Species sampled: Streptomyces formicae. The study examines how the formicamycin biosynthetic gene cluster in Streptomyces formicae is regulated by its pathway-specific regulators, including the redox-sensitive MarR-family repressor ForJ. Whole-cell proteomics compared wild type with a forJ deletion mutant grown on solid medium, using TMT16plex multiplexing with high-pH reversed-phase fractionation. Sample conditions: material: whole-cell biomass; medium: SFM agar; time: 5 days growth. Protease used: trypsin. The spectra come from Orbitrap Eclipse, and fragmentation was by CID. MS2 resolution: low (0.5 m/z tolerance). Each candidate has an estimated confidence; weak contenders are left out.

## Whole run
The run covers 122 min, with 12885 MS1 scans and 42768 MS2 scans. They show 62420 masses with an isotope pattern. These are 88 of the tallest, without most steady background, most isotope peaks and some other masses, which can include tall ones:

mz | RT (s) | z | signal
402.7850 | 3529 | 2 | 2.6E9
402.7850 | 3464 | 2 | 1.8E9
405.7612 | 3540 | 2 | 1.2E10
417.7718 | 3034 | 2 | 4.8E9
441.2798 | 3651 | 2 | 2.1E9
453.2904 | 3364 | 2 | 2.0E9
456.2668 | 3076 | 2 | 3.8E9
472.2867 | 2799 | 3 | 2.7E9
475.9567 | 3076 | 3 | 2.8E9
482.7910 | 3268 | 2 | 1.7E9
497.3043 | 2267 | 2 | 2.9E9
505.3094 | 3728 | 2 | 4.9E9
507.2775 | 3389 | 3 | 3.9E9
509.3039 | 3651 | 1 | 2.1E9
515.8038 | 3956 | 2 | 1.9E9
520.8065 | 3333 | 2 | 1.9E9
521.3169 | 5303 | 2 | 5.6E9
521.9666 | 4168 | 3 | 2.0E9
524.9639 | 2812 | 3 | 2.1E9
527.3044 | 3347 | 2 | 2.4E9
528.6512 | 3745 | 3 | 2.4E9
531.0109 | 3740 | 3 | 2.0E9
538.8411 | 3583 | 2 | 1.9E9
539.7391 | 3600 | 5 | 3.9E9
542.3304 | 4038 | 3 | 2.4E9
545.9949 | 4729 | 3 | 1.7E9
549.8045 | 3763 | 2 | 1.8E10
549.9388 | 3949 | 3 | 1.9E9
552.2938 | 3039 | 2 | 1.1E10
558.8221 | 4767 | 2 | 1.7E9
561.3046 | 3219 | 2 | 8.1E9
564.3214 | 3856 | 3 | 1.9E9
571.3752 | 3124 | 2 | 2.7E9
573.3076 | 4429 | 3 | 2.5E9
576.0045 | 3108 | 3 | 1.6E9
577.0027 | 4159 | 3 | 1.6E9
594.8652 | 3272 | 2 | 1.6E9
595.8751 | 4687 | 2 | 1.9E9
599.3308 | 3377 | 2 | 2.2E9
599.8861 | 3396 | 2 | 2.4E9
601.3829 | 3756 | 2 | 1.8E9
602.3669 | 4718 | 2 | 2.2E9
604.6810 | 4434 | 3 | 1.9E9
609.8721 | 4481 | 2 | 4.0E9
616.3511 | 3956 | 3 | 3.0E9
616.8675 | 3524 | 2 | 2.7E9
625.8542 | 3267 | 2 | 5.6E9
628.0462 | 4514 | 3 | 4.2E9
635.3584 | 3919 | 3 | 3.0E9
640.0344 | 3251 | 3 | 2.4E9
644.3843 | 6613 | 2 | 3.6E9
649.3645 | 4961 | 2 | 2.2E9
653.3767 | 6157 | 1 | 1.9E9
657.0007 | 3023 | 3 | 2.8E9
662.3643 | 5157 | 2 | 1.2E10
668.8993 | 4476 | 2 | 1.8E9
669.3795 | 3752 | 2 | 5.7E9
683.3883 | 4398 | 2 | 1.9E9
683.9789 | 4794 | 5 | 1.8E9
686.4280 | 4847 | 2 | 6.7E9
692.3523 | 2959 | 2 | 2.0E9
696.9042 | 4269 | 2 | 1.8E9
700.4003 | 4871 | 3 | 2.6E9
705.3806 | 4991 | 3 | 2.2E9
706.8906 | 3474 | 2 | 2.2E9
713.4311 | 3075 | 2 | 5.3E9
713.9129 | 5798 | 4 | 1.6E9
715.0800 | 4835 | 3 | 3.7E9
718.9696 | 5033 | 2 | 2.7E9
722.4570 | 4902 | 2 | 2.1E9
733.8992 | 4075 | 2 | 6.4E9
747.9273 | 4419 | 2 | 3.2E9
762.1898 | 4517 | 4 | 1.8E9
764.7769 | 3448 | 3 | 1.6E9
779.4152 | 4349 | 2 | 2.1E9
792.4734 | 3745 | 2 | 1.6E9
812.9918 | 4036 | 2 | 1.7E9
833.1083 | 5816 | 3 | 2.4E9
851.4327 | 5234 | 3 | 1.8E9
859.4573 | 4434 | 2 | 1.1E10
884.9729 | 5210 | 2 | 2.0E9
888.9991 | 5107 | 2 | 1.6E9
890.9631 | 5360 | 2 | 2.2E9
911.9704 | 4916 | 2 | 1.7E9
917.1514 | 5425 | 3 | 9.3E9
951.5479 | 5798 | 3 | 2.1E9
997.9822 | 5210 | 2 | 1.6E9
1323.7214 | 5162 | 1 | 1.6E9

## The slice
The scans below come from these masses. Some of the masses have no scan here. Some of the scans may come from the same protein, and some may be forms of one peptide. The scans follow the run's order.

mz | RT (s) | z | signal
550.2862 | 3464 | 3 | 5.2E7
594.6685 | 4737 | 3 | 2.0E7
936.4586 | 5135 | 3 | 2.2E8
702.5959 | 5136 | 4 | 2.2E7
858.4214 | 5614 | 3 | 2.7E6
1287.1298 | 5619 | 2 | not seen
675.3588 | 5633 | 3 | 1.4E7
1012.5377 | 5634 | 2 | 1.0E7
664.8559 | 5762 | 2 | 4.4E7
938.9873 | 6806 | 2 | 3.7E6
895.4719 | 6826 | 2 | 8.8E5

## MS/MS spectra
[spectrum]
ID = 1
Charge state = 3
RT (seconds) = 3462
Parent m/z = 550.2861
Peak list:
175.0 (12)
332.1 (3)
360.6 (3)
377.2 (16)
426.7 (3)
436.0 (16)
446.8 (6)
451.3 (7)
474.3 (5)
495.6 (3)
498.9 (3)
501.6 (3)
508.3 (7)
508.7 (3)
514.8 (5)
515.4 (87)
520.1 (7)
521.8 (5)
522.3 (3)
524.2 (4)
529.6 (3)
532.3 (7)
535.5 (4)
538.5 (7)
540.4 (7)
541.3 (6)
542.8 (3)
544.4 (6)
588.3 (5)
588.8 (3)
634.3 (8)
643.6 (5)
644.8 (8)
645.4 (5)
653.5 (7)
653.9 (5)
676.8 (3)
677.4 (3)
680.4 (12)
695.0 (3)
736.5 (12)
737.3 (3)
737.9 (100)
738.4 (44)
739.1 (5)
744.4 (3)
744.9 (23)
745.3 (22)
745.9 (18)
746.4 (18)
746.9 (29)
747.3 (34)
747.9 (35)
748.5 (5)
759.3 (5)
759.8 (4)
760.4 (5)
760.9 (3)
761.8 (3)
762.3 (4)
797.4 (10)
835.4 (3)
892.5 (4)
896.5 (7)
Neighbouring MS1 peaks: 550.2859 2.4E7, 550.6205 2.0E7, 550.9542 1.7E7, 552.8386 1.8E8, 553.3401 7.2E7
Sequence: (+304.21)-RYEVYC(+57.02)LADR (99%)
From: non-specific serine/threonine protein kinase (KY5_2389c, A0A291Q7F2)
Interpreted peaks: 175.0 (y1); 377.2 (b3^2+); 474.3 (y4); 588.3 (b6^2+); 634.3 (y5); 680.4 (b8^2+); 736.5 (b3-17); 737.3 (b3-17 isotope); 737.9 (b9^2+); 797.4 (y6); 896.5 (y7)

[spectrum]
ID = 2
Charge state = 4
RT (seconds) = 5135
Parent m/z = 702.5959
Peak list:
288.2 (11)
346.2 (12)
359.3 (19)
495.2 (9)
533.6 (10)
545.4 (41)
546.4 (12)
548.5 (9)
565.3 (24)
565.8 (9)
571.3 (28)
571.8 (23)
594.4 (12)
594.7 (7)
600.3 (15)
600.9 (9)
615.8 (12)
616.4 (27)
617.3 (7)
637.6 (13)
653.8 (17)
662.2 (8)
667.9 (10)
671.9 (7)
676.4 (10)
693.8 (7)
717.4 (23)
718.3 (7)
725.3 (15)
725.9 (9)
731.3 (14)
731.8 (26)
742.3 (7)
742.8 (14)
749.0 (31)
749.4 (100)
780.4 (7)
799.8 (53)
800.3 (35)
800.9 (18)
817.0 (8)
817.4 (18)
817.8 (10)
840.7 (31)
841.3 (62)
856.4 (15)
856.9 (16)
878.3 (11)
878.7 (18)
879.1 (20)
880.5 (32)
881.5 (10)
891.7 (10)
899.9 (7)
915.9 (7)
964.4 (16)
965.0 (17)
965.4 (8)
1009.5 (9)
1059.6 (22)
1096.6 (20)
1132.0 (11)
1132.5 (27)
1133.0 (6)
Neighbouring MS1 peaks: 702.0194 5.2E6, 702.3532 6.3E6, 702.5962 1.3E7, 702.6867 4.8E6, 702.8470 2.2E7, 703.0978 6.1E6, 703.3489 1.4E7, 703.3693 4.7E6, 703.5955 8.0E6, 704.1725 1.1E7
Sequence: (+304.21)-HPLC(+57.02)TSEPDAADISEYTAWALR (99%)
From: non-specific serine/threonine protein kinase (KY5_2389c, A0A291Q7F2)
Interpreted peaks: 288.2 (y2); 359.3 (y3); 545.4 (y4); 546.4 (y4 isotope); 616.4 (y5); 617.3 (y5 isotope); 717.4 (y6); 718.3 (y6 isotope); 742.3 (b11^2+); 799.8 (b12^2+); 856.4 (b13^2+); 880.5 (y7); 881.5 (y7 isotope); 899.9 (b14^2+); 964.4 (b15^2+); 1009.5 (y8); 1096.6 (y9); 1132.0 (b18^2+)

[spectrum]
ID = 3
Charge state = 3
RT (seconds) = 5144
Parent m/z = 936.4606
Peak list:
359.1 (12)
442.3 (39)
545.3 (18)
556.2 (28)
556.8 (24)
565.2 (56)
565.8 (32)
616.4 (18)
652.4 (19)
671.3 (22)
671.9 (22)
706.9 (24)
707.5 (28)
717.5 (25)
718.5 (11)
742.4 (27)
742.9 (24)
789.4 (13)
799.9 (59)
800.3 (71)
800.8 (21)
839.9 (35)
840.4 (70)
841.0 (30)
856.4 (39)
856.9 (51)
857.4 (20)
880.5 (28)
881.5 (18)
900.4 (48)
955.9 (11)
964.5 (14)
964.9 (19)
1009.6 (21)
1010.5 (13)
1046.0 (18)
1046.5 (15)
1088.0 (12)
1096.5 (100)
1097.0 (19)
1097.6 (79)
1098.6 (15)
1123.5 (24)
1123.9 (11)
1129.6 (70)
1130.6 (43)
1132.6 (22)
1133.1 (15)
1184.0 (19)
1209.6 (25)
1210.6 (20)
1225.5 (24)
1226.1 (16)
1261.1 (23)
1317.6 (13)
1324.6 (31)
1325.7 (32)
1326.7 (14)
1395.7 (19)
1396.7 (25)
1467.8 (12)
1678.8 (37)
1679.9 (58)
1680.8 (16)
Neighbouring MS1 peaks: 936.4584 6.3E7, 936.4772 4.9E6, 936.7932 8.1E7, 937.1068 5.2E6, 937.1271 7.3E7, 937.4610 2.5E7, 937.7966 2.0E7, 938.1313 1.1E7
Same neutral mass as scan 2, in a different charge state and at about the same time. Recurring here: scan 2's b11^2+, b14^2+, y4, y5, y6, y7, y8 and y9.
Sequence: (+304.21)-HPLC(+57.02)TSEPDAADISEYTAWALR (99%)
From: non-specific serine/threonine protein kinase (KY5_2389c, A0A291Q7F2)
Interpreted peaks: 359.1 (y3 or y6^2+); 442.3 (b1); 545.3 (y4); 565.2 (b7^2+); 616.4 (y5); 652.4 (b3); 671.3 (b9^2+); 706.9 (b10^2+); 717.5 (y6); 718.5 (y6 isotope); 742.4 (b11^2+); 800.3 (b12^2+); 840.4 (y15^2+); 856.9 (b13^2+); 880.5 (y7); 881.5 (y7 isotope); 900.4 (b14^2+); 964.9 (b15^2+); 1009.6 (y8); 1010.5 (y8 isotope); 1046.0 (b16^2+); 1096.5 (y9); 1129.6 (b7); 1130.6 (b7 isotope); 1184.0 (y21^2+); 1209.6 (y10); 1210.6 (y10 isotope); 1225.5 (b19^2+); 1261.1 (b20^2+); 1317.6 (b21^2+); 1324.6 (y11); 1325.7 (y11 isotope); 1395.7 (y12); 1678.8 (y15)

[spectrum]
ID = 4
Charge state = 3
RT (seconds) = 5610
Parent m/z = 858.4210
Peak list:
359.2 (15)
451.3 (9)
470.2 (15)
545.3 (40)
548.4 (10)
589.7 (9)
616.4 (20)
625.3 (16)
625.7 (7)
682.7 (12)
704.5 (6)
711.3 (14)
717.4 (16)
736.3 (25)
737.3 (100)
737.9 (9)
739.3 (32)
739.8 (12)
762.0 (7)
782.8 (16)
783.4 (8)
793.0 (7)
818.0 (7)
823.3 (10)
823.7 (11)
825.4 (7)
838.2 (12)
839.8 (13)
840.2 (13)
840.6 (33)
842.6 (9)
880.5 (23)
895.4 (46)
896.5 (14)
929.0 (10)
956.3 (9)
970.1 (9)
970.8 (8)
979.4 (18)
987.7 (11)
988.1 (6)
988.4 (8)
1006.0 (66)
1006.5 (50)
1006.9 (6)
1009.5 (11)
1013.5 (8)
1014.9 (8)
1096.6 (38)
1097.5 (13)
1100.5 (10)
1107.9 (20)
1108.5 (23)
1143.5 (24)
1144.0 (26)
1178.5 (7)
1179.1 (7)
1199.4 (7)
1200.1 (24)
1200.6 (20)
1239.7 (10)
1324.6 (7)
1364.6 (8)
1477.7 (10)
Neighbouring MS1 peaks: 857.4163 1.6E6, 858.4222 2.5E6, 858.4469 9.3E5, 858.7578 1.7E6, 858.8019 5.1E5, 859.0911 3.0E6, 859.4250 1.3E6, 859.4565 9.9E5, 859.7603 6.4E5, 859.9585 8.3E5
Relative to scan 2, this peptide measures about 234.11 Da lighter. The peaks in common include scan 2's y3, y4, y5, y6, y7, y8 and y9. Moved by the same mass, divided by the ion's charge: that scan's b12^2+ to 682.7 (b10^2+ here), b13^2+ to 739.3 (b11^2+ here), b18^2+ to 1014.9 (b16^2+ here).
Sequence: (+304.21)-LC(+57.02)TSEPDAADISEYTAWALR (99%)
From: non-specific serine/threonine protein kinase (KY5_2389c, A0A291Q7F2)
Interpreted peaks: 359.2 (y3); 545.3 (y4); 616.4 (y5); 682.7 (b10^2+); 717.4 (y6); 739.3 (b11^2+); 839.8 (y15^2+); 880.5 (y7); 895.4 (b5); 896.5 (b5 isotope); 929.0 (b14^2+); 979.4 (b15^2+); 1006.0 (b16-18^2+); 1009.5 (y8); 1014.9 (b16^2+); 1096.6 (y9); 1097.5 (y9 isotope); 1108.5 (b17^2+); 1144.0 (b18^2+); 1178.5 (b8); 1200.1 (b19^2+); 1324.6 (y11); 1364.6 (b10); 1477.7 (b11)

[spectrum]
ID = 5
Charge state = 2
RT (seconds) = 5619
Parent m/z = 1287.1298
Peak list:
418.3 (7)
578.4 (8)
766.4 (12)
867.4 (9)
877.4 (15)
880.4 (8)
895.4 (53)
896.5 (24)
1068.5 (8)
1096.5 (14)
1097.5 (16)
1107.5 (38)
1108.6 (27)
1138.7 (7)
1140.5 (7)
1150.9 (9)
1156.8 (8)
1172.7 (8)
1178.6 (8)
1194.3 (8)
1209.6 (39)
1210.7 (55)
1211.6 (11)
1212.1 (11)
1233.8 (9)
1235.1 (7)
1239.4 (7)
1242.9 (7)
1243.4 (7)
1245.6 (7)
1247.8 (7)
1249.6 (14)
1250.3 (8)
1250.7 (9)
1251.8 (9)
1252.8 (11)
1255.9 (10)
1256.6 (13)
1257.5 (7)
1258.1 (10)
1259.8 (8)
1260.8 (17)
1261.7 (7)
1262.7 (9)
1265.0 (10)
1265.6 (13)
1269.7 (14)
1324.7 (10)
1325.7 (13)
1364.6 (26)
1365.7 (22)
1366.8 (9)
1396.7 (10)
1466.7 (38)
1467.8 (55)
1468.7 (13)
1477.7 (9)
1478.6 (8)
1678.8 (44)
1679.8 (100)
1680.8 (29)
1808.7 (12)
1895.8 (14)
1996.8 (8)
The same neutral mass as scan 4, at another charge and at about the same time. Shared peaks include scan 4's b5, b8, b10, b11, y7, y9 and y11.
Sequence: (+304.21)-LC(+57.02)TSEPDAADISEYTAWALR (99%)
From: non-specific serine/threonine protein kinase (KY5_2389c, A0A291Q7F2)
Interpreted peaks: 418.3 (b1); 578.4 (b2); 766.4 (b4); 867.4 (a5); 877.4 (b5-18); 880.4 (y7); 895.4 (b5); 896.5 (b5 isotope); 1096.5 (y9); 1107.5 (b7); 1108.6 (b7 isotope); 1178.6 (b8); 1209.6 (y10); 1249.6 (b9); 1324.7 (y11); 1364.6 (b10); 1365.7 (b10 isotope); 1466.7 (y13); 1477.7 (b11); 1478.6 (b11 isotope); 1678.8 (y15)

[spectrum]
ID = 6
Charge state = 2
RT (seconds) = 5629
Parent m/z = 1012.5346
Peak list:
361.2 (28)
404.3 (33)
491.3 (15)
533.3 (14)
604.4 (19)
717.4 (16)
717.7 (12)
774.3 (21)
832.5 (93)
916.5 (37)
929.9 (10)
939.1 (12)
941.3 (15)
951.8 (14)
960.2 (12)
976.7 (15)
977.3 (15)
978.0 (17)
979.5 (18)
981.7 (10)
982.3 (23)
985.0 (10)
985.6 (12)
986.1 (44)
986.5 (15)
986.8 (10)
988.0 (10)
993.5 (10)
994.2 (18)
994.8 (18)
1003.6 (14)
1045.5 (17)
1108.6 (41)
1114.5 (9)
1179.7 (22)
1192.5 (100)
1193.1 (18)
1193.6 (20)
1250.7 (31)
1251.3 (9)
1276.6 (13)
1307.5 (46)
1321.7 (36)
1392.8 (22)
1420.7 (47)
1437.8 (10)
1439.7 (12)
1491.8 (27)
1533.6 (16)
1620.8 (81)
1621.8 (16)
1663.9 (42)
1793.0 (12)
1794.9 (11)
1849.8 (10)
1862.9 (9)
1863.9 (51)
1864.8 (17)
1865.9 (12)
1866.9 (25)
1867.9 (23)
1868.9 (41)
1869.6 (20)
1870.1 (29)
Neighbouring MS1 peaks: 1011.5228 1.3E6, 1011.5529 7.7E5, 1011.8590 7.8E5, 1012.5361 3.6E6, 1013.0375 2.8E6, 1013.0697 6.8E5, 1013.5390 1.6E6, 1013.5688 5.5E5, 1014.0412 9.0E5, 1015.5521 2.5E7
Sequence: (+304.21)-VSLLDFEAAAAVGDEGR (99%)
From: non-specific serine/threonine protein kinase (KY5_2389c, A0A291Q7F2)
Interpreted peaks: 361.2 (y3); 404.3 (b1); 491.3 (b2); 533.3 (y5); 604.4 (b3); 717.4 (b4); 774.3 (y8); 832.5 (b5); 916.5 (y10); 979.5 (b6); 1003.6 (precursor-18^2+); 1045.5 (y11); 1108.6 (b7); 1179.7 (b8); 1192.5 (y12); 1250.7 (b9); 1307.5 (y13); 1321.7 (b10); 1392.8 (b11); 1420.7 (y14); 1491.8 (b12); 1533.6 (y15); 1620.8 (y16); 1621.8 (y16 isotope); 1663.9 (b14); 1793.0 (b15); 1849.8 (b16)

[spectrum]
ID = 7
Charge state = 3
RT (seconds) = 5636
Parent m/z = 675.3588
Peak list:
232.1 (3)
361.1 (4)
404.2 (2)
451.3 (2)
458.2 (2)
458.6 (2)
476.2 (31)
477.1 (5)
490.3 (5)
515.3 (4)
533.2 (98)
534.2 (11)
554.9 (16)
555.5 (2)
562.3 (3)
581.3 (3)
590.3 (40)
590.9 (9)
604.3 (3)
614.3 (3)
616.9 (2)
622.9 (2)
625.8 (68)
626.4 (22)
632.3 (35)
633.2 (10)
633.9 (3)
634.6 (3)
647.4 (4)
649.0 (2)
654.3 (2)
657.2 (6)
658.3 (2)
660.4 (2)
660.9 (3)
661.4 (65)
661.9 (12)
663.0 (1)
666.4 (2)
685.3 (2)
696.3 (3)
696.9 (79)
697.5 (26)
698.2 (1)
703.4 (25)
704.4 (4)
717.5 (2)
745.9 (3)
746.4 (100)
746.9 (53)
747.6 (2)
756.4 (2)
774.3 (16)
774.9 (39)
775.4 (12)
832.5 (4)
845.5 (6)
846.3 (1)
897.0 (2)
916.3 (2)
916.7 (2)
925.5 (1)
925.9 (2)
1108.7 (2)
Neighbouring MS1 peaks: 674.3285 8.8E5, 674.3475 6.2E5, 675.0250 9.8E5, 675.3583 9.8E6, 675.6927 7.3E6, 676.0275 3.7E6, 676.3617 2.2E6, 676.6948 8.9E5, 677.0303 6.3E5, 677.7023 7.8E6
Same neutral mass as scan 6, at another charge and at about the same time. Shared peaks include scan 6's b1, b3, b4, b7, y3, y5 and y8.
Sequence: (+304.21)-VSLLDFEAAAAVGDEGR (99%)
From: non-specific serine/threonine protein kinase (KY5_2389c, A0A291Q7F2)
Interpreted peaks: 232.1 (y2); 361.1 (y3); 404.2 (b1); 458.2 (y4-18); 476.2 (y4); 477.1 (y4 isotope); 533.2 (y5); 534.2 (y5 isotope); 554.9 (b7^2+); 581.3 (b8-18^2+); 590.3 (b8^2+); 604.3 (b3); 614.3 (y6-18); 616.9 (b9-18^2+); 625.8 (b9^2+); 632.3 (y6); 633.2 (y6 isotope); 661.4 (b10^2+); 696.9 (b11^2+); 703.4 (y7); 704.4 (y7 isotope); 717.5 (b4); 746.4 (b12^2+); 756.4 (y8-18); 774.3 (y8); 774.9 (b13^2+); 845.5 (y9); 846.3 (y9 isotope); 897.0 (b15^2+); 1108.7 (b7)

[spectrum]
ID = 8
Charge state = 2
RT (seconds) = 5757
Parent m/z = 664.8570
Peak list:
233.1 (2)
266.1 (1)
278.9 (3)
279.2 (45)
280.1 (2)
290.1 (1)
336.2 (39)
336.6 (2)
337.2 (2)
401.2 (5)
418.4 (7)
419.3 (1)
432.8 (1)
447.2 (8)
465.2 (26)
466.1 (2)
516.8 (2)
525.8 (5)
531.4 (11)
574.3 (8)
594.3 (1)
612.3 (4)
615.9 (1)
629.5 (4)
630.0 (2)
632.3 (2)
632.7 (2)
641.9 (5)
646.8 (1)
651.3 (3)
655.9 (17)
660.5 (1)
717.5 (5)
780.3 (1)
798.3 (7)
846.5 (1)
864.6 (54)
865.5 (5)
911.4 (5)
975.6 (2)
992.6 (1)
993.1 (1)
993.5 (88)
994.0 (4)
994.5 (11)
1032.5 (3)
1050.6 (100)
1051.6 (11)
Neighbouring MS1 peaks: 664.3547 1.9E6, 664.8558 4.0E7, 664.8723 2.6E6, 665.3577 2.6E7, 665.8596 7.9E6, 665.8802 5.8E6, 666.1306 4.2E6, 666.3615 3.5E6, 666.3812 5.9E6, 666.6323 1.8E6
Sequence: (+304.21)-LLEGFEGPY (99%)
From: non-specific serine/threonine protein kinase (KY5_2389c, A0A291Q7F2)
Interpreted peaks: 279.2 (y2); 336.2 (y3); 418.4 (b1); 419.3 (b1 isotope); 447.2 (y4-18); 465.2 (y4); 466.1 (y4 isotope); 531.4 (b2); 612.3 (y5); 651.3 (y6-18); 655.9 (precursor-18^2+); 717.5 (b4); 798.3 (y7); 864.6 (b5); 865.5 (b5 isotope); 911.4 (y8); 993.5 (b6); 1032.5 (b7-18); 1050.6 (b7); 1051.6 (b7 isotope)

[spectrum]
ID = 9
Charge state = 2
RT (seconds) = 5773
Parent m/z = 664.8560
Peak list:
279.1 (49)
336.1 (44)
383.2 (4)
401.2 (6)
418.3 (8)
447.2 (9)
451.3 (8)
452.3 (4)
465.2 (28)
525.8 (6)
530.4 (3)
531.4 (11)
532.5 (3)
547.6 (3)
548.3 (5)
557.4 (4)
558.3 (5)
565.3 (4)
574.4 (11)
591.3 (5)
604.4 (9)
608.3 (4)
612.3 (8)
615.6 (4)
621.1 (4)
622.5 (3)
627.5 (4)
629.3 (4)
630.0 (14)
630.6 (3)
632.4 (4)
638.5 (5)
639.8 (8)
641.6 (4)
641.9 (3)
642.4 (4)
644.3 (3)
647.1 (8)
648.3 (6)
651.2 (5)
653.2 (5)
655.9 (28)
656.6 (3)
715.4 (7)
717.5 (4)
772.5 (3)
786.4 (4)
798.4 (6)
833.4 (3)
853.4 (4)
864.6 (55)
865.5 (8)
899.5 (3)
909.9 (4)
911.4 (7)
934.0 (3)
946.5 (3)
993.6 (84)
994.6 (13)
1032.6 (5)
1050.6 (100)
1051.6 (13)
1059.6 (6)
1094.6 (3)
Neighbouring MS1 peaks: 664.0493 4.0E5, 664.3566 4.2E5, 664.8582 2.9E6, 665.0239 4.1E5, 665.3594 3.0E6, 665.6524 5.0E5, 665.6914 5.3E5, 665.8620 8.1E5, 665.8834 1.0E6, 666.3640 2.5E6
The same precursor as scan 8 and at about the same time. Shared peaks include that scan's b6, b7, y2, y3, y4, y5, y7 and y8.
Sequence: (+304.21)-LLEGFEGPY (99%)
From: non-specific serine/threonine protein kinase (KY5_2389c, A0A291Q7F2)
Interpreted peaks: 279.1 (y2); 336.1 (y3); 418.3 (b1); 447.2 (y4-18); 465.2 (y4); 531.4 (b2); 532.5 (b2 isotope); 612.3 (y5); 632.4 (a3); 651.2 (y6-18); 655.9 (precursor-18^2+); 717.5 (b4); 798.4 (y7); 864.6 (b5); 865.5 (b5 isotope); 911.4 (y8); 993.6 (b6); 994.6 (b6 isotope); 1032.6 (b7-18); 1050.6 (b7); 1051.6 (b7 isotope)

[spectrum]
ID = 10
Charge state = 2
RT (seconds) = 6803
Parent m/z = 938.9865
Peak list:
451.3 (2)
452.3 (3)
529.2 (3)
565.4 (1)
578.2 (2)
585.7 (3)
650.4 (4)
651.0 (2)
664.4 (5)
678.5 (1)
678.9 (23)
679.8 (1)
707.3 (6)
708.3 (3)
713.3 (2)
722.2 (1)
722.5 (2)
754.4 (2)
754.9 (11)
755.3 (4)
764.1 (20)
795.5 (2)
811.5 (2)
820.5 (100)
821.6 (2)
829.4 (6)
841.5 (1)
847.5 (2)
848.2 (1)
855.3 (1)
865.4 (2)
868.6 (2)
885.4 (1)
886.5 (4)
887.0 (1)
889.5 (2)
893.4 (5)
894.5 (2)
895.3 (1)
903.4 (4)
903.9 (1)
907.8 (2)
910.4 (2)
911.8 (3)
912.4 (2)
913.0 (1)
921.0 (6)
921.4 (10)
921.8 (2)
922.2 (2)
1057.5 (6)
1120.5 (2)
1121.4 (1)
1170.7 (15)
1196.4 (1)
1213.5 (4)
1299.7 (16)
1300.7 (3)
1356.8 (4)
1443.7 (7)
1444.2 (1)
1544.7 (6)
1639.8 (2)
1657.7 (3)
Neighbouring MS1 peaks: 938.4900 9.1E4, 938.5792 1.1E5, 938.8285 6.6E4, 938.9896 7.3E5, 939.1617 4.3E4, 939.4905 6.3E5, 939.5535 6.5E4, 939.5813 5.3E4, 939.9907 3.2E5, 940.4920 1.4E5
Sequence: (+304.21)-FLVMDFLEGSTLNS (99%)
From: non-specific serine/threonine protein kinase (KY5_2389c, A0A291Q7F2)
Interpreted peaks: 452.3 (b1); 578.2 (y6); 664.4 (b3); 707.3 (y7); 708.3 (y7 isotope); 820.5 (y8); 821.6 (y8 isotope); 1057.5 (b6); 1170.7 (b7); 1213.5 (y11); 1299.7 (b8); 1300.7 (b8 isotope); 1356.8 (b9); 1443.7 (b10); 1544.7 (b11); 1657.7 (b12)

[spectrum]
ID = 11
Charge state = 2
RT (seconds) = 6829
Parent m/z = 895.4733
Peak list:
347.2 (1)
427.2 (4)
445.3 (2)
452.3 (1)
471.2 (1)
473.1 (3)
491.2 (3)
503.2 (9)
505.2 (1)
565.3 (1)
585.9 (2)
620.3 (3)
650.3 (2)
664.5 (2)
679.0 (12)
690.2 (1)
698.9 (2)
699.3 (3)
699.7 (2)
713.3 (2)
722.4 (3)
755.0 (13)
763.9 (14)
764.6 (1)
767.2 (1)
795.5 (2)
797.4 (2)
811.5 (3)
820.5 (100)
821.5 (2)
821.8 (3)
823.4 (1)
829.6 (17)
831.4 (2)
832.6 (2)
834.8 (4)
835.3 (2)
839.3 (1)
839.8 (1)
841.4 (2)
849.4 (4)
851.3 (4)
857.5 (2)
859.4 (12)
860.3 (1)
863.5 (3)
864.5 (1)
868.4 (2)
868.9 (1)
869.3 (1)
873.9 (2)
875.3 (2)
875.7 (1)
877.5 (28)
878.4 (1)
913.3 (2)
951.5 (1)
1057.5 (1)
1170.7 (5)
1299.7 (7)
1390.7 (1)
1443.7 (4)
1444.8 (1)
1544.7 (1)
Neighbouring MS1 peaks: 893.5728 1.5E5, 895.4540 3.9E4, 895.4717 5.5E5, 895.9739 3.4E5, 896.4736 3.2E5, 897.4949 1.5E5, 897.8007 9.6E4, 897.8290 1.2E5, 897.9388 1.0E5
Relative to scan 10, the neutral mass is about 87.03 Da lighter. Recurring here: that scan's b3, b7, b8 and b10. Moved by the same mass: that scan's y6 to 491.2 (y5 here), y7 to 620.3 (y6 here).
Sequence: (+304.21)-FLVMDFLEGSTLN (90%)
From: non-specific serine/threonine protein kinase (KY5_2389c, A0A291Q7F2)
Interpreted peaks: 473.1 (y5-18); 491.2 (y5); 620.3 (y6); 664.5 (b3); 863.5 (y8-17); 864.5 (y8-17 isotope); 1170.7 (b7); 1299.7 (b8); 1443.7 (b10); 1444.8 (b10 isotope)

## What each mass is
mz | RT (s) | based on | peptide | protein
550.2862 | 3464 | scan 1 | (+304.21)-RYEVYC(+57.02)LADR | non-specific serine/threonine protein kinase (A0A291Q7F2)
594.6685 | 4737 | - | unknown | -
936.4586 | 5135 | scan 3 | (+304.21)-HPLC(+57.02)TSEPDAADISEYTAWALR | non-specific serine/threonine protein kinase (A0A291Q7F2)
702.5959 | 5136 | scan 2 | (+304.21)-HPLC(+57.02)TSEPDAADISEYTAWALR | non-specific serine/threonine protein kinase (A0A291Q7F2)
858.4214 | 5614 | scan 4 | (+304.21)-LC(+57.02)TSEPDAADISEYTAWALR | non-specific serine/threonine protein kinase (A0A291Q7F2)
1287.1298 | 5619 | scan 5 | (+304.21)-LC(+57.02)TSEPDAADISEYTAWALR | non-specific serine/threonine protein kinase (A0A291Q7F2)
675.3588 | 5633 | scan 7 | (+304.21)-VSLLDFEAAAAVGDEGR | non-specific serine/threonine protein kinase (A0A291Q7F2)
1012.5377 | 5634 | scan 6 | (+304.21)-VSLLDFEAAAAVGDEGR | non-specific serine/threonine protein kinase (A0A291Q7F2)
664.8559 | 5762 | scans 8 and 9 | (+304.21)-LLEGFEGPY | non-specific serine/threonine protein kinase (A0A291Q7F2)
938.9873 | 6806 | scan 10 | (+304.21)-FLVMDFLEGSTLNS | non-specific serine/threonine protein kinase (A0A291Q7F2)
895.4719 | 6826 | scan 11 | (+304.21)-FLVMDFLEGSTLN | non-specific serine/threonine protein kinase (A0A291Q7F2)

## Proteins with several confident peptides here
- Scans 1, 2, 3, 4, 5, 6, 7, 8, 9, 10 and 11: 7 peptides of non-specific serine/threonine protein kinase (KY5_2389c, A0A291Q7F2). These scans cover residues 4-13, 148-156, 314-327, 333-354 and 390-406 of its 910 residues.